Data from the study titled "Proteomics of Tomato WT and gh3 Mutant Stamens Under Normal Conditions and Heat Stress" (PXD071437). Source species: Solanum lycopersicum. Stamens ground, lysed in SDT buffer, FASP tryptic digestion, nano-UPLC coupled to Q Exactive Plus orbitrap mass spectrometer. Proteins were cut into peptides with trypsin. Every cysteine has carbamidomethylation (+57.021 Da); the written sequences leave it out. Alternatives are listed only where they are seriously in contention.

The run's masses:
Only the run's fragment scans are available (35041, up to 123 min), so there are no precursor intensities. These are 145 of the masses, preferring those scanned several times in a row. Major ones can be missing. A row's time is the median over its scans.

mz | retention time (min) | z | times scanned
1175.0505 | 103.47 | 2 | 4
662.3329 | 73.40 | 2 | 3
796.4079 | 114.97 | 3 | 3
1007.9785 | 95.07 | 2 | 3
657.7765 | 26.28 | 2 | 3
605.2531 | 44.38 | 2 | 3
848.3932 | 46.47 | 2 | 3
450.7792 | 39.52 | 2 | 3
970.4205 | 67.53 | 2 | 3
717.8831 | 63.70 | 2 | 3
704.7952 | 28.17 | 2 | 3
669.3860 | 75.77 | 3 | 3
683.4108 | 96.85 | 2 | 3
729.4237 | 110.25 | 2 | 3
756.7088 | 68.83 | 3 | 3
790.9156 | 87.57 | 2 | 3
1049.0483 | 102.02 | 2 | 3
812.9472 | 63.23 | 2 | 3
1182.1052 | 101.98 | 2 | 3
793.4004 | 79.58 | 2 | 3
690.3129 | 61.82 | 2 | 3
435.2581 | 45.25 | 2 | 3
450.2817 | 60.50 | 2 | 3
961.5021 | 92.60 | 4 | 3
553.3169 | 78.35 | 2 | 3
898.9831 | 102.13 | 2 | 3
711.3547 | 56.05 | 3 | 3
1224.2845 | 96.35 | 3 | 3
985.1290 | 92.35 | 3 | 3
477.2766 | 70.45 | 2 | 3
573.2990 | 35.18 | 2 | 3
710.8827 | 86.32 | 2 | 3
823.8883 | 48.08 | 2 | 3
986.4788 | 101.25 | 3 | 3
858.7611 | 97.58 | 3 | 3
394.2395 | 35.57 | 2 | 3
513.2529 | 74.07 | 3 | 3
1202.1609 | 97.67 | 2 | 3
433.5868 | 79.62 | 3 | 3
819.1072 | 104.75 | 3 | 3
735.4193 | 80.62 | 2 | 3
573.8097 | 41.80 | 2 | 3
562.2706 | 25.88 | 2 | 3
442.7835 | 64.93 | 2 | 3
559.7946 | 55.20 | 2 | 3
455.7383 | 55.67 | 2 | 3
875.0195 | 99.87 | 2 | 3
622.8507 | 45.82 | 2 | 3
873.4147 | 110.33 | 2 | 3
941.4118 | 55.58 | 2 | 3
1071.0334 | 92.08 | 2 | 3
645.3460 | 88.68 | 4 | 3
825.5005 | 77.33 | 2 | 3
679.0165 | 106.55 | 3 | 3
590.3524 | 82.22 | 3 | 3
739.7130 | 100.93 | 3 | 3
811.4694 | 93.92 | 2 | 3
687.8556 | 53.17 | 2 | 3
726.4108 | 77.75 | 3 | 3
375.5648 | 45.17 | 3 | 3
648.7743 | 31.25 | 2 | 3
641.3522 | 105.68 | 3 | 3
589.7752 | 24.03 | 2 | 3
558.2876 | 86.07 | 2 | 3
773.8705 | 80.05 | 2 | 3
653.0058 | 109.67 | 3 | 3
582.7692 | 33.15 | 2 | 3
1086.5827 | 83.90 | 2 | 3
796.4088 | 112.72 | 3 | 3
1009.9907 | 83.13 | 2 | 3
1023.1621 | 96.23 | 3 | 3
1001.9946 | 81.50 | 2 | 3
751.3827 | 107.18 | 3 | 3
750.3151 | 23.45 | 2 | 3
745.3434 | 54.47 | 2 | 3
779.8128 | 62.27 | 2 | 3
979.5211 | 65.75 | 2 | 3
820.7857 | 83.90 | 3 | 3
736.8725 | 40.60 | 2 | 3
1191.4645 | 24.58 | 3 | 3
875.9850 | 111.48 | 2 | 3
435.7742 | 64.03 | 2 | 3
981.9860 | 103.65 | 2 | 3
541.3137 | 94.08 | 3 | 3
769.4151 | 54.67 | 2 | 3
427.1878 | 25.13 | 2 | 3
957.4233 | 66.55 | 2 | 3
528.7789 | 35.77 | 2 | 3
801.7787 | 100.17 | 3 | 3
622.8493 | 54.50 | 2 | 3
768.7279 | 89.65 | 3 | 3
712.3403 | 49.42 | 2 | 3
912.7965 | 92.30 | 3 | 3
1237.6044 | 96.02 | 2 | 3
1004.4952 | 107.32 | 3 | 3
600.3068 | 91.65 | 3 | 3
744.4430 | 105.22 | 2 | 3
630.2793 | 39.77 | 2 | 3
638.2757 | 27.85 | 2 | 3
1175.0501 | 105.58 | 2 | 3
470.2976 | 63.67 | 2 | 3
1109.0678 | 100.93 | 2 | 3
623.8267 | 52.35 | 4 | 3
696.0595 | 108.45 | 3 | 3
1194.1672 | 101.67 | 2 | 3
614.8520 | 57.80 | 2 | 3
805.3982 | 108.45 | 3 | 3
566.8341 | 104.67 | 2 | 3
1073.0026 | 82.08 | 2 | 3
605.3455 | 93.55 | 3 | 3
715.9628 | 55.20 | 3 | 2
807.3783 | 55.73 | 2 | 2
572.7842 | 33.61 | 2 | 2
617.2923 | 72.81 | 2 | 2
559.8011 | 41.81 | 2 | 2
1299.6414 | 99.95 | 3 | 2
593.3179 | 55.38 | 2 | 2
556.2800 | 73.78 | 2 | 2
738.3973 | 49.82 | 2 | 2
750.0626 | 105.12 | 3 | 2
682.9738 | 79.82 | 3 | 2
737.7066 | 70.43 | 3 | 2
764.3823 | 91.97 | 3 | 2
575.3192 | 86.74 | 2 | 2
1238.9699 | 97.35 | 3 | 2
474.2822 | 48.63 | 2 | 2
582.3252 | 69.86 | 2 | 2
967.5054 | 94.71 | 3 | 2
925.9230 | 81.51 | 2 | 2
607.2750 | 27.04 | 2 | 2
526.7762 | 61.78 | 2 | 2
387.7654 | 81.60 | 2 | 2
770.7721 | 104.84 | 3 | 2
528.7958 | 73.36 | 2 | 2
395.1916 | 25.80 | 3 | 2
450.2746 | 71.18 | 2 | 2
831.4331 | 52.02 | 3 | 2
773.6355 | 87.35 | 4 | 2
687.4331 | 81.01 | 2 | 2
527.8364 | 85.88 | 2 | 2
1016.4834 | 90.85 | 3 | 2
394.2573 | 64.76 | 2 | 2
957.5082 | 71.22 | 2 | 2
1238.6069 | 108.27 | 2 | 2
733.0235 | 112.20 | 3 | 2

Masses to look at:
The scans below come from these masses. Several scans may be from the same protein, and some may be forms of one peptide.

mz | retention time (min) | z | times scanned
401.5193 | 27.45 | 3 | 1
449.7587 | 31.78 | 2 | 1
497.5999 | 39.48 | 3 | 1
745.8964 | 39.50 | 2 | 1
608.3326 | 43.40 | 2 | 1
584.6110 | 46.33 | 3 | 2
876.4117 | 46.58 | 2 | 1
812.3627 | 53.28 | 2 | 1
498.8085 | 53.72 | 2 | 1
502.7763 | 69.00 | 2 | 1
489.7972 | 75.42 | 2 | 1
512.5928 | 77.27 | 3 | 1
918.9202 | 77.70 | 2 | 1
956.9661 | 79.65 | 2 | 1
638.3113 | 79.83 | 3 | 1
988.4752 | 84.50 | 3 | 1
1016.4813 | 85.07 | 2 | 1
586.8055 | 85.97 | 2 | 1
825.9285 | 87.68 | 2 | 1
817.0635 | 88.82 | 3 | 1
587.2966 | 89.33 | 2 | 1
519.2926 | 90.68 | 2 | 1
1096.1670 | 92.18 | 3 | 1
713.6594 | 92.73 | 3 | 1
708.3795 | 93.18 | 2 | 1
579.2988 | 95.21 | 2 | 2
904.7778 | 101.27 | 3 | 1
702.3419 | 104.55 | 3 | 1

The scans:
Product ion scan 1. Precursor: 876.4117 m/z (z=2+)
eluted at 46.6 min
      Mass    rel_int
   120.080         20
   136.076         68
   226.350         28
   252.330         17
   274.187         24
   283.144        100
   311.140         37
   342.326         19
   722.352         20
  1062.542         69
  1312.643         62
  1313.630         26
Ions assigned:
| m/z | ion |
|---|---|
| 1062.542 | y9 |
| 1312.643 | y11 +SY |
| 311.140 | b2 +FY |
| 283.144 | a2 |
| 120.080 | imm(F) |
| 136.076 | imm(Y) |
Rank 1: FYESYSEDTEVVRK
Assignment confidence: 60%
Next best: anything else - 40%
From: Uncharacterized protein (LOC101260057, A0A3Q7H1P7), if the peptide is right

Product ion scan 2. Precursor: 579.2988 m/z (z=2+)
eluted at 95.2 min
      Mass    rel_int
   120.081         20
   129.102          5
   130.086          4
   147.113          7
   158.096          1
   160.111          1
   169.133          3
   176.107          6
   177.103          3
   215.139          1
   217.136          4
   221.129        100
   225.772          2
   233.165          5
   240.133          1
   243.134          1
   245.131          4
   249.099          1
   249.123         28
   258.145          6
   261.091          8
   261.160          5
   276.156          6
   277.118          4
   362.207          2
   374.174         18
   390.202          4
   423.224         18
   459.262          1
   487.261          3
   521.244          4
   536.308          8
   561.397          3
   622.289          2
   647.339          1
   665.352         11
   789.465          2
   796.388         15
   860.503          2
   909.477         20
Ions assigned:
| m/z | ion |
|---|---|
| 147.113 | y1 +K |
| 276.156 | y2 +E |
| 423.224 | y3 +F |
| 536.308 | y4 +I |
| 665.352 | y5 +E |
| 796.388 | y6 +M |
| 909.477 | y7 +L |
| 249.123 | b2 +TF |
| 362.207 | b3 +L |
| 622.289 | b5 +ME |
| 129.102 | y1-18 |
| 130.086 | y1-17 |
| 258.145 | y2-18 |
| 647.339 | y5-18 |
| 221.129 | a2 |
| 215.139 | internal EI-28 |
| 217.136 | internal LM-28 |
| 233.165 | internal FL-28 |
| 243.134 | internal EI |
| 245.131 | internal LM |
| 261.091 | internal ME |
| 261.160 | internal FL |
| 277.118 | internal FE |
| 374.174 | internal LME |
| 390.202 | internal EIF |
| 487.261 | internal LMEI |
| 521.244 | internal FLME |
| 120.081 | imm(F) |
Rank 1: TFLMEIFEK
Assignment confidence: 99%
From: Hydroxymethylglutaryl-CoA synthase (HMGS1, A0A3Q7IPS6)

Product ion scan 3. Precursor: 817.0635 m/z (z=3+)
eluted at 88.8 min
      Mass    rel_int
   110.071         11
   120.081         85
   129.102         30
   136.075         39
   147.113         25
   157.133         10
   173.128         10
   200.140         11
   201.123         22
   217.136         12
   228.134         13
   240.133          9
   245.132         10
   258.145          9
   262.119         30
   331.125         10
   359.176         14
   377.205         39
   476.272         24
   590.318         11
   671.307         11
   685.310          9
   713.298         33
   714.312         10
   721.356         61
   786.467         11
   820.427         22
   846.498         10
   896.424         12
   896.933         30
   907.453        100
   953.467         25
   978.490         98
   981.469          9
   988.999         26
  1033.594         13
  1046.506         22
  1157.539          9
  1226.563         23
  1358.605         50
Ions assigned:
| m/z | ion |
|---|---|
| 147.113 | y1 +K |
| 377.205 | y3 +TE |
| 476.272 | y4 +V |
| 590.318 | y5 +N |
| 721.356 | y6 +M |
| 820.427 | y7 +V |
| 907.453 | y8 +S |
| 978.490 | y9 +A |
| 262.119 | b2 +FN |
| 713.298 | b6 |
| 1157.539 | b10 |
| 1358.605 | b12 +SN |
| 129.102 | y1-18 |
| 258.145 | y2-18 |
| 1226.563 | b11-18 |
| 671.307 | b12-17^2 |
| 685.310 | a6 |
| 173.128 | internal SL-28 |
| 200.140 | internal NI-28 |
| 201.123 | internal SL |
| 228.134 | internal NI |
| 110.071 | imm(H) |
| 120.081 | imm(F) |
Rank 1: FNEGQHPFSLSNIASVMNVTEK
Assignment confidence: 99%
From: Hydroxymethylglutaryl-CoA synthase (HMGS1, A0A3Q7IPS6)

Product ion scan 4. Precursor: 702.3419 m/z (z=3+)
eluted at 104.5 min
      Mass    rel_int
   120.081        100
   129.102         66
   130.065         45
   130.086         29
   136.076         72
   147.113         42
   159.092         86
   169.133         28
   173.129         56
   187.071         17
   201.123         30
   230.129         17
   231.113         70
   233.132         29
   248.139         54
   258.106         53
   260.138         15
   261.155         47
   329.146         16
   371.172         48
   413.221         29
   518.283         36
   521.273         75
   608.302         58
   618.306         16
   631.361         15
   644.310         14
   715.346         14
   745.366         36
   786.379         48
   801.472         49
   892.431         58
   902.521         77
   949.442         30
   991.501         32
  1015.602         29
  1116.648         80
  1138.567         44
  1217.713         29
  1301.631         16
Ions assigned:
| m/z | ion |
|---|---|
| 147.113 | y1 +K |
| 261.155 | y2 +N |
| 521.273 | y4 +PY |
| 608.302 | y5 +S |
| 745.366 | y6 +H |
| 892.431 | y7 +F |
| 991.501 | y8 +V |
| 1138.567 | y9 +F |
| 1301.631 | y10 +Y |
| 129.102 | y1-18 |
| 130.086 | y1-17 |
| 715.346 | b7-18 |
| 786.379 | b8-18 |
| 949.442 | b9-18 |
| 248.139 | a2 |
| 173.129 | internal SI-28 |
| 187.071 | internal AD |
| 201.123 | internal SI |
| 258.106 | internal ADA |
| 329.146 | internal ADAA |
| 120.081 | imm(F) |
| 136.076 | imm(Y) |
Rank 1: QFSIADAAYFVFHSPYNK
Assignment confidence: 99%
From: a variant or close relative of Hydroxymethylglutaryl-CoA synthase (HMGS1, A0A3Q7IPS6)
Probably co-isolated: WTTLTGLIEELK/2 at m/z 702.39, with y4 518.283, y7 801.472, y8 902.521, y9 1015.602, y10 1116.648

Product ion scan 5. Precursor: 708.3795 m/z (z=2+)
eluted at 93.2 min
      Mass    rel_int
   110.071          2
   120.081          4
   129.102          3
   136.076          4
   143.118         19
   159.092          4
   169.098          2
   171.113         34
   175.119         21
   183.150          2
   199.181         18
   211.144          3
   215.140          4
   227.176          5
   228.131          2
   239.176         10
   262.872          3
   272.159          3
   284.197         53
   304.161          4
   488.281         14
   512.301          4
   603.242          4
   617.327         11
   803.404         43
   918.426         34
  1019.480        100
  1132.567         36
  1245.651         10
Ions assigned:
| m/z | ion |
|---|---|
| 175.119 | y1 +R |
| 304.161 | y2 +E |
| 488.281 | y4 +AL |
| 617.327 | y5 +E |
| 803.404 | y6 +W |
| 918.426 | y7 +D |
| 1019.480 | y8 +T |
| 1132.567 | y9 +I |
| 1245.651 | y10 +L |
| 171.113 | b2 +GL |
| 284.197 | b3 +L |
| 143.118 | a2 |
| 199.181 | internal LL-28 |
| 215.140 | internal IT |
| 227.176 | internal LL |
| 159.092 | imm(W) |
Rank 1: GLLITDWEALER
Assignment confidence: 99%
From: Uncharacterized protein (LOC101260057, A0A3Q7H1P7)

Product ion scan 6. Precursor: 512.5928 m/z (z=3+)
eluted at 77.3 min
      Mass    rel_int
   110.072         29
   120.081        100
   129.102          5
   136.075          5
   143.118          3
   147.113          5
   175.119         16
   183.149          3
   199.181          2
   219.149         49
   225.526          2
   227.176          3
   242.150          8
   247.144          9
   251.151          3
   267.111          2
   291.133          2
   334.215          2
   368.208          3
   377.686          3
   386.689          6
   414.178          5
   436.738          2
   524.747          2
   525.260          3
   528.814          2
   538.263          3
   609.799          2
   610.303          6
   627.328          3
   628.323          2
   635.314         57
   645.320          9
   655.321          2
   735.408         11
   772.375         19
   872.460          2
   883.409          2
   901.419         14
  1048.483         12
Ions assigned:
| m/z | ion |
|---|---|
| 175.119 | y1 +R |
| 538.263 | y4 +FTD |
| 635.314 | y5 +P |
| 772.375 | y6 +H |
| 386.689 | y6^2 |
| 901.419 | y7 +E |
| 1048.483 | y8 +F |
| 524.747 | y8^2 |
| 609.799 | y10^2 +GL |
| 645.320 | y11^2 +A |
| 247.144 | b2 +FV |
| 377.686 | y6-18^2 |
| 883.409 | y7-18 |
| 219.149 | a2 |
| 242.150 | internal AGL |
| 267.111 | internal EH |
| 414.178 | internal FEH |
| 110.072 | imm(H) |
| 120.081 | imm(F) |
Rank 1: FVAGLFEHPFTDR
Assignment confidence: 99%
From: Uncharacterized protein (LOC101260057, A0A3Q7H1P7)

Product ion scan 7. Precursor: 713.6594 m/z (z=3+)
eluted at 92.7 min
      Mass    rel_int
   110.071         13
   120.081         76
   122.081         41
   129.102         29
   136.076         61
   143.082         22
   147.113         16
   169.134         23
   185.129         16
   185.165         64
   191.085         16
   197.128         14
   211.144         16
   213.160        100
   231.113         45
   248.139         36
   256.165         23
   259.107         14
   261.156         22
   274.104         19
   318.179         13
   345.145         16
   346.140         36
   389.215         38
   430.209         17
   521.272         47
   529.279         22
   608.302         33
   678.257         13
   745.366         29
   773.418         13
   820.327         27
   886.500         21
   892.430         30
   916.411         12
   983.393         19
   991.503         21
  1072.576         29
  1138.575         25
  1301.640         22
Ions assigned:
| m/z | ion |
|---|---|
| 147.113 | y1 +K |
| 261.156 | y2 +N |
| 521.272 | y4 +PY |
| 608.302 | y5 +S |
| 745.366 | y6 +H |
| 892.430 | y7 +F |
| 991.503 | y8 +V |
| 1138.575 | y9 +F |
| 1301.640 | y10 +Y |
| 129.102 | y1-18 |
| 259.107 | b2-17 |
| 346.140 | b3-17 |
| 678.257 | b6-18 |
| 820.327 | b8-18 |
| 983.393 | b9-18 |
| 248.139 | a2 |
| 143.082 | internal AA |
| 274.104 | internal SDA |
| 110.071 | imm(H) |
| 120.081 | imm(F) |
| 136.076 | imm(Y) |
Rank 1: QFSMSDAAYFVFHSPYNK
Assignment confidence: 99%
From: Hydroxymethylglutaryl-CoA synthase (HMGS1, A0A3Q7IPS6)

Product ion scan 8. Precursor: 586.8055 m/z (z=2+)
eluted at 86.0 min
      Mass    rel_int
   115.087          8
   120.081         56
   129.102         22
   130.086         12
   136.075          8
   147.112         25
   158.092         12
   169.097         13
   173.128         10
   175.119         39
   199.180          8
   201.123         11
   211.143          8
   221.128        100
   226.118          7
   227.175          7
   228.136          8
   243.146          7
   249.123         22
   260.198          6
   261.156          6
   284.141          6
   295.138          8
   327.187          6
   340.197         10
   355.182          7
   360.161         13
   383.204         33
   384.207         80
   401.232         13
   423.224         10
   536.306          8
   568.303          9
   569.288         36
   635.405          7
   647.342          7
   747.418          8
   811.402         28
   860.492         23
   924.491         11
Ions assigned:
| m/z | ion |
|---|---|
| 147.112 | y1 +K |
| 423.224 | y3 +FE |
| 536.306 | y4 +I |
| 811.402 | y6 +M[Oxidation]Q |
| 924.491 | y7 +L |
| 249.123 | b2 +TF |
| 129.102 | y1-18 |
| 130.086 | y1-17 |
| 647.342 | y5-17 |
| 860.492 | y7-64 |
| 221.128 | a2 |
| 120.081 | imm(F) |
Rank 1: TFLM[Oxidation]QIFEK
Assignment confidence: 99%
From: a variant or close relative of Hydroxymethylglutaryl-CoA synthase (HMGS1, A0A3Q7IPS6)

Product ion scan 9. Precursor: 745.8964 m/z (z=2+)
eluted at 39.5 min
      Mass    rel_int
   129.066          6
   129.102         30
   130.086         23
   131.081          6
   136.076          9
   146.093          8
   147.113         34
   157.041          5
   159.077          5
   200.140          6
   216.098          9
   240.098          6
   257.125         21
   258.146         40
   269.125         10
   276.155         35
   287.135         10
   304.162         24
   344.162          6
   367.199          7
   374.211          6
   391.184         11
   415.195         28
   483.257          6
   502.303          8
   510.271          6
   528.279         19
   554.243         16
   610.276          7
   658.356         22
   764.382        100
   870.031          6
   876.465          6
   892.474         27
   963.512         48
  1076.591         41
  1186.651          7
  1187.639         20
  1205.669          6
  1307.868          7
Ions assigned:
| m/z | ion |
|---|---|
| 147.113 | y1 +K |
| 276.155 | y2 +E |
| 391.184 | y3 +D |
| 554.243 | y4 +Y |
| 764.382 | y6 +PL |
| 892.474 | y7 +K |
| 963.512 | y8 +A |
| 1076.591 | y9 +L |
| 159.077 | b2 +AS |
| 287.135 | b3 +Q |
| 415.195 | b4 +Q |
| 528.279 | b5 +L |
| 129.102 | y1-18 |
| 130.086 | y1-17 |
| 258.146 | y2-18 |
| 1186.651 | y10-18 |
| 1187.639 | y10-17 |
| 658.356 | y11-17^2 |
| 269.125 | b3-18 |
| 510.271 | b5-18 |
| 131.081 | a2 |
| 200.140 | internal AK |
| 216.098 | internal SQ |
| 257.125 | internal QQ |
| 502.303 | internal KPLY |
| 136.076 | imm(Y) |
Rank 1: ASQQLAKPLYDEK
Assignment confidence: 99%
From: Hydroxymethylglutaryl-CoA synthase (HMGS1, A0A3Q7IPS6)

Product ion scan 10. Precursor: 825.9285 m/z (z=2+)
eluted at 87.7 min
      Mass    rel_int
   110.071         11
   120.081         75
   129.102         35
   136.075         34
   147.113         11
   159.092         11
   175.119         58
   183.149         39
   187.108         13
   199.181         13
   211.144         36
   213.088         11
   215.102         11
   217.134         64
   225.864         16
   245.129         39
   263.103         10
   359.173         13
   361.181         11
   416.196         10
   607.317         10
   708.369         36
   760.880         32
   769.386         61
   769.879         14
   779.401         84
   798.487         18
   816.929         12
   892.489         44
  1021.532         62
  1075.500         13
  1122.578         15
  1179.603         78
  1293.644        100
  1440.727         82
Ions assigned:
| m/z | ion |
|---|---|
| 175.119 | y1 +R |
| 361.181 | y3 +AD |
| 607.317 | y5 +FV |
| 708.369 | y6 +T |
| 779.401 | y7 +A |
| 892.489 | y8 +I |
| 1021.532 | y9 +E |
| 1122.578 | y10 +T |
| 1179.603 | y11 +G |
| 1293.644 | y12 +N |
| 1440.727 | y13 +F |
| 769.386 | y14^2 +P |
| 211.144 | b2 +IP |
| 760.880 | y14-17^2 |
| 183.149 | a2 |
| 816.929 | parent-18^2 |
| 217.134 | internal PF-28 |
| 245.129 | internal PF |
| 359.173 | internal PFN |
| 416.196 | internal PFNG |
| 120.081 | imm(F) |
Rank 1: IPFNGTEIATFVADR
Assignment confidence: 99%
From: Uncharacterized protein (LOC101260057, A0A3Q7H1P7)

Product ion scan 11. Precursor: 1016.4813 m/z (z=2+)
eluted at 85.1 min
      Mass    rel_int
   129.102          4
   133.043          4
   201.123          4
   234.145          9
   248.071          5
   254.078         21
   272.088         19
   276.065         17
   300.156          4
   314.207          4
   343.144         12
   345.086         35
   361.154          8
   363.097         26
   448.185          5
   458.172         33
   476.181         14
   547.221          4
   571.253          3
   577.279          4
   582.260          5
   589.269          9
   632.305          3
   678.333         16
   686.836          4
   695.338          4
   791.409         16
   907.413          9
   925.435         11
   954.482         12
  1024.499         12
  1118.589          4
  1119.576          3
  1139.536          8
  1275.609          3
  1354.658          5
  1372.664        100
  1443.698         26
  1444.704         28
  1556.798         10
Ions assigned:
| m/z | ion |
|---|---|
| 234.145 | y2 +SK |
| 577.279 | y5 +EVD |
| 678.333 | y6 +T |
| 791.409 | y7 +L |
| 954.482 | y8 +Y |
| 1275.609 | y11 +GTY |
| 1372.664 | y12 +P |
| 686.836 | y12^2 |
| 1443.698 | y13 +A |
| 1556.798 | y14 +L |
| 276.065 | b2 +DC |
| 363.097 | b3 +S |
| 476.181 | b4 +L |
| 589.269 | b5 +L |
| 1354.658 | b12 |
| 129.102 | y1-18 |
| 345.086 | b3-18 |
| 458.172 | b4-18 |
| 571.253 | b5-18 |
| 248.071 | a2 |
| 448.185 | a4 |
| 201.123 | internal SL |
| 314.207 | internal SLL |
| 343.144 | internal CSL-18 |
| 361.154 | internal CSL |
| 582.260 | internal PGTYY |
| 695.338 | internal PGTYYL |
| 133.043 | imm(C(cam)) |
| 1444.704 | y13 M+1 |
Rank 1: DCSLLAPGTYYLTEVDSK
Assignment confidence: 99%
From: Hydroxymethylglutaryl-CoA synthase (HMGS1, A0A3Q7IPS6)

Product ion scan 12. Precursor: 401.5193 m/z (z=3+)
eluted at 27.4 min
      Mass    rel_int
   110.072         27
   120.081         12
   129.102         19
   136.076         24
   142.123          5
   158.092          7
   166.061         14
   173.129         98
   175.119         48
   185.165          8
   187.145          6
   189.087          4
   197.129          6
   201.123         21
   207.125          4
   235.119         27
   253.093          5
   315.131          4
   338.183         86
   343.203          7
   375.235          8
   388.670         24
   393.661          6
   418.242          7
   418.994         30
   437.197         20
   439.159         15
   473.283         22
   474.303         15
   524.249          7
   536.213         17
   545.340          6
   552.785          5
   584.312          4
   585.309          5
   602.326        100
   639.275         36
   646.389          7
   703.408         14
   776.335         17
Ions assigned:
| m/z | ion |
|---|---|
| 175.119 | y1 +R |
| 338.183 | y2 +Y |
| 524.249 | y4 +AD |
| 639.275 | y5 +D |
| 776.335 | y6 +H |
| 388.670 | y6^2 |
| 437.197 | y7^2 +P |
| 158.092 | y1-17 |
| 197.129 | b2-18 |
| 187.145 | a2 |
| 439.159 | internal HDAD |
| 536.213 | internal PHDAD |
| 110.072 | imm(H) |
| 136.076 | imm(Y) |
Rank 1: LTDPHDADYR
Assignment confidence: 99%
From: Uncharacterized protein (LOC101260057, A0A3Q7H1P7)
Probably co-isolated: VGTAVVTR/2 at m/z 401.74, with y3 375.235, y4 474.303, y5 545.340, y6 646.389, y7 703.408

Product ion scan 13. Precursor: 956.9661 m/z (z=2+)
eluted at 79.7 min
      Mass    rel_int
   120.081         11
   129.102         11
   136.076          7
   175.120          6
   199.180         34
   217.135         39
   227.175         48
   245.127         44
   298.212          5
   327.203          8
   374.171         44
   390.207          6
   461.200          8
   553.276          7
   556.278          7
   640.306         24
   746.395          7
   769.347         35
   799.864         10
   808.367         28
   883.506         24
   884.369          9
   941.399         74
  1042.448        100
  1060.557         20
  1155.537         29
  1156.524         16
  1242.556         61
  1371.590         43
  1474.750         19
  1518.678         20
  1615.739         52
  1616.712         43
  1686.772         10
Ions assigned:
| m/z | ion |
|---|---|
| 175.120 | y1 +R |
| 390.207 | y3 +QS |
| 553.276 | y4 +Y |
| 640.306 | y5 +S |
| 769.347 | y6 +E |
| 884.369 | y7 +D |
| 941.399 | y8 +G |
| 1042.448 | y9 +T |
| 1155.537 | y10 +L |
| 1242.556 | y11 +S |
| 1371.590 | y12 +E |
| 1518.678 | y13 +F |
| 1615.739 | y14 +P |
| 808.367 | y14^2 |
| 1686.772 | y15 +A |
| 227.175 | b2 +IL |
| 298.212 | b3 +A |
| 245.127 | y2-17 |
| 799.864 | y14-17^2 |
| 199.180 | a2 |
| 374.171 | internal PFE |
| 120.081 | imm(F) |
| 136.076 | imm(Y) |
Rank 1: ILAPFESLTGDESYQSR
Assignment confidence: 99%
From: Hydroxymethylglutaryl-CoA synthase (HMGS1, A0A3Q7IPS6)

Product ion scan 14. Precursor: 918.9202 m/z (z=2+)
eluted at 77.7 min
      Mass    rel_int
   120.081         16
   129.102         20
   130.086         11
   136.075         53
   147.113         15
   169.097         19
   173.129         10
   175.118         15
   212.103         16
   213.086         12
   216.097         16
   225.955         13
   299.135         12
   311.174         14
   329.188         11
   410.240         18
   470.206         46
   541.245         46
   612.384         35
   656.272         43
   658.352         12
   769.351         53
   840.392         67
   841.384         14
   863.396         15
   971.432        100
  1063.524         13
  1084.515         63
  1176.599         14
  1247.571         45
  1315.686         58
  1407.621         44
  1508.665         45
Ions assigned:
| m/z | ion |
|---|---|
| 147.113 | y1 +K |
| 470.206 | y3 +CY |
| 541.245 | y4 +A |
| 656.272 | y5 +D |
| 769.351 | y6 +L |
| 840.392 | y7 +A |
| 971.432 | y8 +M |
| 1084.515 | y9 +L |
| 1247.571 | y10 +Y |
| 1407.621 | y11 +C |
| 1508.665 | y12 +T |
| 129.102 | y1-18 |
| 130.086 | y1-17 |
| 311.174 | b3-18 |
| 173.129 | a2 |
| 216.097 | internal SQ |
| 136.075 | imm(Y) |
Rank 1: LSQTCYLMALDACYK
Assignment confidence: 99%
From: Hydroxymethylglutaryl-CoA synthase (HMGS1, A0A3Q7IPS6)

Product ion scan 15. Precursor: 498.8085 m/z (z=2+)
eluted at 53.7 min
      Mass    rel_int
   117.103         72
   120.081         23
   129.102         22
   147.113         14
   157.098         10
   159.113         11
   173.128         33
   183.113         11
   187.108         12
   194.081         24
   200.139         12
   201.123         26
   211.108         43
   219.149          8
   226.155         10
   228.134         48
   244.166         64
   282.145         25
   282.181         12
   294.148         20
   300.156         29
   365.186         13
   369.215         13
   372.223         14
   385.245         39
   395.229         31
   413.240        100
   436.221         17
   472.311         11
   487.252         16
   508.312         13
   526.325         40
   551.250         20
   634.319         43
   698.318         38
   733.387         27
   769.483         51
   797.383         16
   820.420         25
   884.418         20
Ions assigned:
| m/z | ion |
|---|---|
| 147.113 | y1 +K |
| 244.166 | y2 +P |
| 769.483 | y7 |
| 385.245 | y7^2 |
| 228.134 | b2 +VQ |
| 129.102 | y1-18 |
| 226.155 | y2-18 |
| 211.108 | b2-17 |
| 200.139 | a2 |
| 282.145 | internal PTT-18 |
| 300.156 | internal PTT |
| 413.240 | internal PTTL |
| 526.325 | internal PTTLI |
Rank 1: VQPTTLIPK
Assignment confidence: 90%
From: Hydroxymethylglutaryl-CoA synthase (HMGS1, A0A3Q7IPS6)

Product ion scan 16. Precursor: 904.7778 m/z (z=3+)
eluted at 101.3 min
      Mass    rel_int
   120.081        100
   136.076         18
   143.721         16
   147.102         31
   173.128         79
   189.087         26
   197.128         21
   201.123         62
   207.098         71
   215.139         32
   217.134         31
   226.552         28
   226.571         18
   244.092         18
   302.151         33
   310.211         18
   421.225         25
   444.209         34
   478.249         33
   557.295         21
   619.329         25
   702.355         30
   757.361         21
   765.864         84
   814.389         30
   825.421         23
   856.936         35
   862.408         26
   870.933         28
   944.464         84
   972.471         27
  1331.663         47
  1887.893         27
Ions assigned:
| m/z | ion |
|---|---|
| 207.098 | y2 +TS |
| 825.421 | y8 |
| 972.471 | y9 +F |
| 201.123 | b2 +TV |
| 444.209 | b4 +DQ |
| 557.295 | b5 +I |
| 765.864 | b14^2 |
| 814.389 | b15^2 +P |
| 870.933 | b16^2 +L |
| 1887.893 | b17 +F |
| 944.464 | b17^2 |
| 189.087 | y2-18 |
| 757.361 | b14-17^2 |
| 862.408 | b16-17^2 |
| 173.128 | a2 |
| 197.128 | internal LT-18 |
| 215.139 | internal LT |
| 244.092 | internal DQ |
| 302.151 | internal PFG |
| 619.329 | internal PFGFGL |
| 120.081 | imm(F) |
Rank 1: TVDQIPMHVHGNSNPLFPFGFGLTS
Assignment confidence: 90%
From: Uncharacterized protein (LOC101260057, A0A3Q7H1P7)

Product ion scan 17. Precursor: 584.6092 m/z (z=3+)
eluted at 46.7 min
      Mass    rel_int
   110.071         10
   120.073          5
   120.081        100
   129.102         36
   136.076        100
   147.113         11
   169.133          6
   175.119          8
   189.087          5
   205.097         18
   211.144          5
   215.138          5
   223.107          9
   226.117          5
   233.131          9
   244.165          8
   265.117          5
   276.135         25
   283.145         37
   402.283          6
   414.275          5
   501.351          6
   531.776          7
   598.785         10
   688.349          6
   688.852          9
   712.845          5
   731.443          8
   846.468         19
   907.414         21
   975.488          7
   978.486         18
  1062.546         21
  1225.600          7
Ions assigned:
| m/z | ion |
|---|---|
| 147.113 | y1 +K |
| 402.283 | y3 +VR |
| 501.351 | y4 +V |
| 731.443 | y6 +TE |
| 846.468 | y7 +D |
| 1062.546 | y9 +SE |
| 531.776 | y9^2 |
| 1225.600 | y10 +Y |
| 129.102 | y1-18 |
| 283.145 | a2 |
| 120.081 | imm(F) |
| 136.076 | imm(Y) |
Rank 1: FYESYSEDTEVVRK
Assignment confidence: 99%
From: Uncharacterized protein (LOC101260057, A0A3Q7H1P7)

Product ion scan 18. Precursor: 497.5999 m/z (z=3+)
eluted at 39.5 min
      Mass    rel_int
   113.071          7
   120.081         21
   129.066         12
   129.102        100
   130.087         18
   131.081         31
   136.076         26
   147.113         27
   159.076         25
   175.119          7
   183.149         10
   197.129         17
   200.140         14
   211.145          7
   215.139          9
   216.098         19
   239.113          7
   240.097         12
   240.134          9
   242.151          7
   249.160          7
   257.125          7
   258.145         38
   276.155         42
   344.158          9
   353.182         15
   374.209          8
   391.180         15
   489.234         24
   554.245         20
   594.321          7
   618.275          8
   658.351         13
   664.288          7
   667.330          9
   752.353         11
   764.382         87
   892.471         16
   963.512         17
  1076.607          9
The same neutral mass as scan 9, in a different charge state and at about the same time. Recurring here: scan 9's y1, y2, y3, y4, y6, y7, y8 and y9.
Ions assigned:
| m/z | ion |
|---|---|
| 147.113 | y1 +K |
| 276.155 | y2 +E |
| 391.180 | y3 +D |
| 554.245 | y4 +Y |
| 667.330 | y5 +L |
| 764.382 | y6 +P |
| 892.471 | y7 +K |
| 963.512 | y8 +A |
| 1076.607 | y9 +L |
| 159.076 | b2 +AS |
| 129.102 | y1-18 |
| 130.087 | y1-17 |
| 258.145 | y2-18 |
| 594.321 | y10-17^2 |
| 658.351 | y11-17^2 |
| 131.081 | a2 |
| 183.149 | internal PL-28 |
| 200.140 | internal AK |
| 211.145 | internal PL |
| 216.098 | internal SQ |
| 242.151 | internal QL |
| 257.125 | internal QQ |
| 344.158 | internal SQQ |
| 374.209 | internal PLY |
| 489.234 | internal PLYD |
| 618.275 | internal PLYDE |
| 136.076 | imm(Y) |
Rank 1: ASQQLAKPLYDEK
Assignment confidence: 99%
From: Hydroxymethylglutaryl-CoA synthase (HMGS1, A0A3Q7IPS6)

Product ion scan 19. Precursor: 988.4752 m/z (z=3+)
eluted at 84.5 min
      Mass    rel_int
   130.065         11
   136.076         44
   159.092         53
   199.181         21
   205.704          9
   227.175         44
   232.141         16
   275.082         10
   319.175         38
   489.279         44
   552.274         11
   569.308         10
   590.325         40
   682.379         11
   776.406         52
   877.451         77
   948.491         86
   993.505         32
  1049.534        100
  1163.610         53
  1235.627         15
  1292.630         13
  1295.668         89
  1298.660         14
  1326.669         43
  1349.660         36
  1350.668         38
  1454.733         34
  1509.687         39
Ions assigned:
| m/z | ion |
|---|---|
| 232.141 | y2 +GR |
| 319.175 | y3 +S |
| 489.279 | y5 +GL |
| 590.325 | y6 +T |
| 776.406 | y7 +W |
| 877.451 | y8 +T |
| 948.491 | y9 +A |
| 1049.534 | y10 +T |
| 1235.627 | y11 +W |
| 1292.630 | y12 +G |
| 1349.660 | y13 +G |
| 1509.687 | y14 +C |
| 227.175 | b2 +IL |
| 993.505 | b10 |
| 1163.610 | b12 +LG |
| 1326.669 | b13 +Y |
| 1454.733 | b14 +Q |
| 199.181 | a2 |
| 275.082 | internal CGG |
| 136.076 | imm(Y) |
| 159.092 | imm(W) |
| 1350.668 | y13 M+1 |
Rank 1: ILVAGTHADDLGYQCGGWTATWTGLSGR
Assignment confidence: 99%
From: Uncharacterized protein (LOC101260057, A0A3Q7H1P7)

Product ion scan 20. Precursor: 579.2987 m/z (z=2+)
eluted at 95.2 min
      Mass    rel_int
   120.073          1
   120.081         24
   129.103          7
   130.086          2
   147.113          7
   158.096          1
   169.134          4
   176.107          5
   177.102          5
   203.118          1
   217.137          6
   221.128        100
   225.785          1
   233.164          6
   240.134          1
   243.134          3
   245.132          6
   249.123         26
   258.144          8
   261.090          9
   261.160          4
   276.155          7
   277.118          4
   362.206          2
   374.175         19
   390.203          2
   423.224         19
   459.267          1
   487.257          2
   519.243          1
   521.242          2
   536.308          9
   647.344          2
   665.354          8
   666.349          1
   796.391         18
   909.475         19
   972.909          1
Same precursor as scan 2 and at about the same time. Shared peaks include that scan's b3, y1, y2, y3, y4, y5, y6 and y7.
Ions assigned:
| m/z | ion |
|---|---|
| 147.113 | y1 +K |
| 276.155 | y2 +E |
| 423.224 | y3 +F |
| 536.308 | y4 +I |
| 665.354 | y5 +E |
| 796.391 | y6 +M |
| 909.475 | y7 +L |
| 249.123 | b2 +TF |
| 362.206 | b3 +L |
| 129.103 | y1-18 |
| 130.086 | y1-17 |
| 258.144 | y2-18 |
| 647.344 | y5-18 |
| 221.128 | a2 |
| 217.137 | internal LM-28 |
| 233.164 | internal FL-28 |
| 243.134 | internal EI |
| 245.132 | internal LM |
| 261.090 | internal ME |
| 261.160 | internal FL |
| 277.118 | internal FE |
| 374.175 | internal LME |
| 390.203 | internal EIF |
| 487.257 | internal LMEI |
| 519.243 | internal EIFE |
| 521.242 | internal FLME |
| 120.081 | imm(F) |
Rank 1: TFLMEIFEK
Assignment confidence: 99%
From: Hydroxymethylglutaryl-CoA synthase (HMGS1, A0A3Q7IPS6)

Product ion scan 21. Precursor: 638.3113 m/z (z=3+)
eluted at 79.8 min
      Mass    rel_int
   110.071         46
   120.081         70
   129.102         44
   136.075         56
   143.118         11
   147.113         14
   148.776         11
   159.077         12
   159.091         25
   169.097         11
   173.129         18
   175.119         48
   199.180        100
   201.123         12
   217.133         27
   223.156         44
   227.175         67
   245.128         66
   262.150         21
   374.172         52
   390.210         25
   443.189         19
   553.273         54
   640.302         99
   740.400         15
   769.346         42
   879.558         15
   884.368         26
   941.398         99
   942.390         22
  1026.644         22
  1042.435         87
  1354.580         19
Same neutral mass as scan 13, at another charge and at about the same time. The peaks in common include that scan's y1, y3, y4, y5, y6, y7, y8 and y9.
Ions assigned:
| m/z | ion |
|---|---|
| 175.119 | y1 +R |
| 262.150 | y2 +S |
| 390.210 | y3 +Q |
| 553.273 | y4 +Y |
| 640.302 | y5 +S |
| 769.346 | y6 +E |
| 884.368 | y7 +D |
| 941.398 | y8 +G |
| 1042.435 | y9 +T |
| 227.175 | b2 +IL |
| 245.128 | y2-17 |
| 1354.580 | y12-17 |
| 740.400 | b7-18 |
| 199.180 | a2 |
| 159.077 | internal TG |
| 169.097 | internal AP |
| 173.129 | internal SL-28 |
| 201.123 | internal SL |
| 374.172 | internal PFE |
| 120.081 | imm(F) |
| 136.075 | imm(Y) |
Rank 1: ILAPFESLTGDESYQSR
Assignment confidence: 99%
From: Hydroxymethylglutaryl-CoA synthase (HMGS1, A0A3Q7IPS6)

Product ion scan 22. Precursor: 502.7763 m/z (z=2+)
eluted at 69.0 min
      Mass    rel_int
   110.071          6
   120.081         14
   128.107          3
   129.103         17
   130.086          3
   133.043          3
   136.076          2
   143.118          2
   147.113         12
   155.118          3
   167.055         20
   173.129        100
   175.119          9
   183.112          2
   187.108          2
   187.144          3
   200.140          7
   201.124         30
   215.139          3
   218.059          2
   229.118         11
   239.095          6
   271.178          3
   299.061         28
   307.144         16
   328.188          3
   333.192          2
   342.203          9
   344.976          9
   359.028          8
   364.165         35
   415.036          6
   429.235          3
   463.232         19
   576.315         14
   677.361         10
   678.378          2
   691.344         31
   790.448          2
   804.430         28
Ions assigned:
| m/z | ion |
|---|---|
| 147.113 | y1 +K |
| 307.144 | y2 +C |
| 364.165 | y3 +G |
| 463.232 | y4 +V |
| 576.315 | y5 +L |
| 691.344 | y6 +D |
| 804.430 | y7 +I |
| 201.124 | b2 +SL |
| 429.235 | b4 +ID |
| 129.103 | y1-18 |
| 130.086 | y1-17 |
| 183.112 | b2-18 |
| 173.129 | a2 |
| 218.059 | internal GC |
| 229.118 | internal ID |
| 328.188 | internal DLV |
| 342.203 | internal LID |
| 133.043 | imm(C(cam)) |
Rank 1: SLIDLVGCK
Assignment confidence: 99%
From: Uncharacterized protein (LOC101260057, A0A3Q7H1P7)

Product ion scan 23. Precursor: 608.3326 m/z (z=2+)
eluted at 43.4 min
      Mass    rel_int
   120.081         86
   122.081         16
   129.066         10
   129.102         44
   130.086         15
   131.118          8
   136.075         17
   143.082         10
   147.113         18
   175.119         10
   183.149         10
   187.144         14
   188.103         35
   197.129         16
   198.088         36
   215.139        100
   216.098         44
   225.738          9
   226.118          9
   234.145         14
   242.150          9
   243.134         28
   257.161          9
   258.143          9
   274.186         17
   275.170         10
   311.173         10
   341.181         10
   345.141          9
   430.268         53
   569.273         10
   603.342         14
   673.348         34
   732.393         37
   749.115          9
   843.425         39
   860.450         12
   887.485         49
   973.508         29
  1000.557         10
Ions assigned:
| m/z | ion |
|---|---|
| 147.113 | y1 +K |
| 234.145 | y2 +S |
| 430.268 | y4 +PV |
| 673.348 | y6 +DQ |
| 887.485 | y8 +TI |
| 1000.557 | y9 +I |
| 216.098 | b2 +NT |
| 129.102 | y1-18 |
| 130.086 | y1-17 |
| 198.088 | b2-18 |
| 311.173 | b3-18 |
| 188.103 | a2 |
Rank 1: NTITIDQPVSK
Assignment confidence: 95%
From: Protein RDM1 (LOC101255147, A0A3Q7IFC9)

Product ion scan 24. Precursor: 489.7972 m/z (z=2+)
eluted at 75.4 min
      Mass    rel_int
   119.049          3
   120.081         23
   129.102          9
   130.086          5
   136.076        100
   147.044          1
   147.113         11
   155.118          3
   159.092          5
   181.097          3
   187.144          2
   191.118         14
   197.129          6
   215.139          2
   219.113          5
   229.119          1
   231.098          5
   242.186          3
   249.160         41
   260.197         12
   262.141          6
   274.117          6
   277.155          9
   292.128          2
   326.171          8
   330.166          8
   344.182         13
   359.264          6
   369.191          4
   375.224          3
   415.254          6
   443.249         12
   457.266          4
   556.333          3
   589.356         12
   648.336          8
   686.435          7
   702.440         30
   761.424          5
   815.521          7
Ions assigned:
| m/z | ion |
|---|---|
| 147.113 | y1 +K |
| 260.197 | y2 +L |
| 359.264 | y3 +V |
| 589.356 | y5 +TE |
| 702.440 | y6 +L |
| 815.521 | y7 +L |
| 277.155 | b2 +YL |
| 129.102 | y1-18 |
| 130.086 | y1-17 |
| 242.186 | y2-18 |
| 249.160 | a2 |
| 187.144 | internal LT-28 |
| 197.129 | internal LT-18 |
| 215.139 | internal LT |
| 229.119 | internal EV |
| 231.098 | internal TE |
| 326.171 | internal LTE-18 |
| 330.166 | internal TEV |
| 344.182 | internal LTE |
| 443.249 | internal LTEV |
| 457.266 | internal LLTE |
| 136.076 | imm(Y) |
Rank 1: YLLTEVLK
Assignment confidence: 99%
From: Uncharacterized protein (LOC101260057, A0A3Q7H1P7)

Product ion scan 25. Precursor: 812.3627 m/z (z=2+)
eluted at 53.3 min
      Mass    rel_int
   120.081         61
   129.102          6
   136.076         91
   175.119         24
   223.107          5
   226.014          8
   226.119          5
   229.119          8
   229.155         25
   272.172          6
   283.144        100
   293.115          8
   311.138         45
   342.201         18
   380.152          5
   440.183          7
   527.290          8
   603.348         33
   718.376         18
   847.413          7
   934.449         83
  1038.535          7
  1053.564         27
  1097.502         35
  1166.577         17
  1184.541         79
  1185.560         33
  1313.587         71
Relative to scan 17, this peptide measures about 128.09 Da lighter. Moved by the same mass: that scan's y6 to 603.348 (y5 here), y7 to 718.376 (y6 here), y9 to 934.449 (y8 here), y10 to 1097.502 (y9 here).
Ions assigned:
| m/z | ion |
|---|---|
| 175.119 | y1 +R |
| 603.348 | y5 |
| 718.376 | y6 +D |
| 847.413 | y7 +E |
| 934.449 | y8 +S |
| 1097.502 | y9 +Y |
| 1184.541 | y10 +S |
| 1313.587 | y11 +E |
| 311.138 | b2 +FY |
| 440.183 | b3 +E |
| 283.144 | a2 |
| 229.119 | internal EV |
| 293.115 | internal YE |
| 120.081 | imm(F) |
| 136.076 | imm(Y) |
Rank 1: FYESYSEDTEVVR
Assignment confidence: 99%
From: Uncharacterized protein (LOC101260057, A0A3Q7H1P7)

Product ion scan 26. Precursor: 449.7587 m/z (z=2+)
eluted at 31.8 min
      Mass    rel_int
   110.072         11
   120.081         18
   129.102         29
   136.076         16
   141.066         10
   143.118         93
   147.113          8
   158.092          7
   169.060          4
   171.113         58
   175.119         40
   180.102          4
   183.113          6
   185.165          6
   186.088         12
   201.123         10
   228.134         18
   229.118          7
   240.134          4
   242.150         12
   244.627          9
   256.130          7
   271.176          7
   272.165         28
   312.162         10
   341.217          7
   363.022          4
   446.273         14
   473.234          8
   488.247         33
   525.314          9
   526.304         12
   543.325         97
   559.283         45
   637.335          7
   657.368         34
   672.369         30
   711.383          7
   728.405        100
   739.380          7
Ions assigned:
| m/z | ion |
|---|---|
| 175.119 | y1 +R |
| 446.273 | y4 +SAI |
| 543.325 | y5 +P |
| 272.165 | y5^2 |
| 657.368 | y6 +N |
| 728.405 | y7 +A |
| 171.113 | b2 +AV |
| 242.150 | b3 +A |
| 158.092 | y1-17 |
| 271.176 | y2-17 |
| 525.314 | y5-18 |
| 526.304 | y5-17 |
| 711.383 | y7-17 |
| 143.118 | a2 |
| 186.088 | internal AN |
| 256.130 | internal PSA |
Rank 1: AVANPSAIR
Assignment confidence: 99%
From: Uncharacterized protein (LOC101260057, A0A3Q7H1P7)

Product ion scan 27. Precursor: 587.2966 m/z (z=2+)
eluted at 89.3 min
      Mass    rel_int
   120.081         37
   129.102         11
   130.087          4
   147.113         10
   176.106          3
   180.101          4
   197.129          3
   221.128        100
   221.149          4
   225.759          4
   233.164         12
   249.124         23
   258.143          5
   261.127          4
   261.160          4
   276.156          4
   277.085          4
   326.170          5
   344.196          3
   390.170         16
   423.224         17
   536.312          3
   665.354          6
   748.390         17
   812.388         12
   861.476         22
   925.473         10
Against scan 2, this peptide measures about 16.00 Da heavier. The peaks in common include that scan's b2, y1, y2, y3, y4 and y5. Shifted by that mass: that scan's y6 to 812.388, y7 to 925.473.
Ions assigned:
| m/z | ion |
|---|---|
| 147.113 | y1 +K |
| 276.156 | y2 +E |
| 423.224 | y3 +F |
| 536.312 | y4 +I |
| 665.354 | y5 +E |
| 812.388 | y6 +M[Oxidation] |
| 925.473 | y7 +L |
| 249.124 | b2 +TF |
| 129.102 | y1-18 |
| 130.087 | y1-17 |
| 258.143 | y2-18 |
| 748.390 | y6-64 |
| 861.476 | y7-64 |
| 344.196 | b3-18 |
| 221.128 | a2 |
| 233.164 | internal FL-28 |
| 261.127 | internal LM[Oxidation] |
| 261.160 | internal FL |
| 277.085 | internal M[Oxidation]E |
| 390.170 | internal LM[Oxidation]E |
| 120.081 | imm(F) |
Rank 1: TFLM[Oxidation]EIFEK
Assignment confidence: 99%
From: Hydroxymethylglutaryl-CoA synthase (HMGS1, A0A3Q7IPS6)

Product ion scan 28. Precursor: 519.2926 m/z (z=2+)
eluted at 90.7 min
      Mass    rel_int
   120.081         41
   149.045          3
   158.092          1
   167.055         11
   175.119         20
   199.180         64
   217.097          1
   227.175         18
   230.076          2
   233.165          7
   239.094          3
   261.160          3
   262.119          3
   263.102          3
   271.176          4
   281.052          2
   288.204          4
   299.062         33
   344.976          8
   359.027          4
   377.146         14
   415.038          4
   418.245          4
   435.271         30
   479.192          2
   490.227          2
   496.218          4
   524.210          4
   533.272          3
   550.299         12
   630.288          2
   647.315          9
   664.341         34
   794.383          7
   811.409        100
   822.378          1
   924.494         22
Ions assigned:
| m/z | ion |
|---|---|
| 175.119 | y1 +R |
| 288.204 | y2 +L |
| 435.271 | y3 +F |
| 550.299 | y4 +D |
| 664.341 | y5 +N |
| 811.409 | y6 +F |
| 924.494 | y7 +L |
| 227.175 | b2 +LL |
| 158.092 | y1-17 |
| 271.176 | y2-17 |
| 418.245 | y3-17 |
| 533.272 | y4-17 |
| 647.315 | y5-17 |
| 794.383 | y6-17 |
| 199.180 | a2 |
| 230.076 | internal ND |
| 233.165 | internal LF-28 |
| 261.160 | internal LF |
| 262.119 | internal FN |
| 263.102 | internal DF |
| 377.146 | internal FND |
| 490.227 | internal LFND |
| 524.210 | internal FNDF |
| 120.081 | imm(F) |
Rank 1: LLFNDFLR
Assignment confidence: 99%
From: Hydroxymethylglutaryl-CoA synthase (HMGS1, A0A3Q7IPS6)

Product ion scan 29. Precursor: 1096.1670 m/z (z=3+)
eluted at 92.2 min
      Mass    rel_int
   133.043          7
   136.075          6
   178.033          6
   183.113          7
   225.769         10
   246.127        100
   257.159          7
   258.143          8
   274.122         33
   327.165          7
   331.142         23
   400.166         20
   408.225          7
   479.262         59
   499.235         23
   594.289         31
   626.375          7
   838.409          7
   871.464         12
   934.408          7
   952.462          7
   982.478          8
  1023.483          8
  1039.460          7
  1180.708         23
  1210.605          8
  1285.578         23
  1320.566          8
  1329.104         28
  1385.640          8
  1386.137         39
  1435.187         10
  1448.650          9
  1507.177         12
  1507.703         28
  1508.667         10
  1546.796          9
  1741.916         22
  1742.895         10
Ions assigned:
| m/z | ion |
|---|---|
| 479.262 | y4 |
| 594.289 | y5 +D |
| 838.409 | y7 +MI |
| 952.462 | y8 +N |
| 1023.483 | y9 +A |
| 1285.578 | y24^2 |
| 1329.104 | y25^2 +S |
| 1385.640 | y26^2 +L |
| 1435.187 | y27^2 +V |
| 1507.177 | y29^2 +GS |
| 274.122 | b2 +CI |
| 331.142 | b3 +G |
| 1039.460 | b21^2 |
| 257.159 | y2-18 |
| 258.143 | y2-17 |
| 1320.566 | y25-17^2 |
| 400.166 | b4-18 |
| 499.235 | b5-18 |
| 1210.605 | b13-18 |
| 133.043 | a1 |
| 246.127 | a2 |
Rank 1: CIGSVLSGGGSRPFENAESGDWANMIDGFQK
Assignment confidence: 90%
From: Uncharacterized protein (LOC101260057, A0A3Q7H1P7)

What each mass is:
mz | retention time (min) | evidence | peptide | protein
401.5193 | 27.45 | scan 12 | LTDPHDADYR | Uncharacterized protein (A0A3Q7H1P7)
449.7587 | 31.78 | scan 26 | AVANPSAIR | Uncharacterized protein (A0A3Q7H1P7)
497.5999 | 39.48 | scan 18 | ASQQLAKPLYDEK | HMGS1
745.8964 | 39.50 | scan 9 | ASQQLAKPLYDEK | HMGS1
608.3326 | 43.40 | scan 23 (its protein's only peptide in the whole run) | NTITIDQPVSK | Protein RDM1 (A0A3Q7IFC9) (rests on one peptide)
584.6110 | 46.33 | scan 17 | FYESYSEDTEVVRK | Uncharacterized protein (A0A3Q7H1P7)
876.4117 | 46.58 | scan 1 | FYESYSEDTEVVRK (uncertain) | Uncharacterized protein (A0A3Q7H1P7), if the peptide is right
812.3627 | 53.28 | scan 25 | FYESYSEDTEVVR | Uncharacterized protein (A0A3Q7H1P7)
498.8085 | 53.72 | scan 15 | VQPTTLIPK | HMGS1
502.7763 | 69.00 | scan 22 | SLIDLVGCK | Uncharacterized protein (A0A3Q7H1P7)
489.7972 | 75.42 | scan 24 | YLLTEVLK | Uncharacterized protein (A0A3Q7H1P7)
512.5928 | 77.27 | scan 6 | FVAGLFEHPFTDR | Uncharacterized protein (A0A3Q7H1P7)
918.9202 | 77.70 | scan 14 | LSQTCYLMALDACYK | HMGS1
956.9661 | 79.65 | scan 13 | ILAPFESLTGDESYQSR | HMGS1
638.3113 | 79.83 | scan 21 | ILAPFESLTGDESYQSR | HMGS1
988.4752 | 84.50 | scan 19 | ILVAGTHADDLGYQCGGWTATWTGLSGR | Uncharacterized protein (A0A3Q7H1P7)
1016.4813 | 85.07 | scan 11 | DCSLLAPGTYYLTEVDSK | HMGS1
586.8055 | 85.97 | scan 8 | TFLM[Oxidation]QIFEK | a variant or close relative of HMGS1
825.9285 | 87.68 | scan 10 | IPFNGTEIATFVADR | Uncharacterized protein (A0A3Q7H1P7)
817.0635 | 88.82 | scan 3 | FNEGQHPFSLSNIASVMNVTEK | HMGS1
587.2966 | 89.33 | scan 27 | TFLM[Oxidation]EIFEK | HMGS1
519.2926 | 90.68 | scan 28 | LLFNDFLR | HMGS1
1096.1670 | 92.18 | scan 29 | CIGSVLSGGGSRPFENAESGDWANMIDGFQK | Uncharacterized protein (A0A3Q7H1P7)
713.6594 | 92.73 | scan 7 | QFSMSDAAYFVFHSPYNK | HMGS1
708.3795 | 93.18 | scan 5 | GLLITDWEALER | Uncharacterized protein (A0A3Q7H1P7)
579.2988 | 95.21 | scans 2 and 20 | TFLMEIFEK | HMGS1
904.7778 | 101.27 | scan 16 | TVDQIPMHVHGNSNPLFPFGFGLTS | Uncharacterized protein (A0A3Q7H1P7)
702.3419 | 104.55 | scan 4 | QFSIADAAYFVFHSPYNK | a variant or close relative of HMGS1

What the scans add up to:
- Scans 2, 3, 4, 7, 8, 9, 11, 13, 14, 15, 18, 20, 21, 27 and 28: 11 peptides of Hydroxymethylglutaryl-CoA synthase (HMGS1, A0A3Q7IPS6) or of its close relatives.
- Scans 5, 6, 10, 12, 16, 17, 19, 22, 24, 25, 26 and 29: 12 peptides of Uncharacterized protein (LOC101260057, A0A3Q7H1P7). These scans cover residues 38-46, 49-79, 159-172, 266-273, 280-301, 354-375, 412-439, 500-514 and 574-598 of its 598 residues. Scan 1 may belong here too.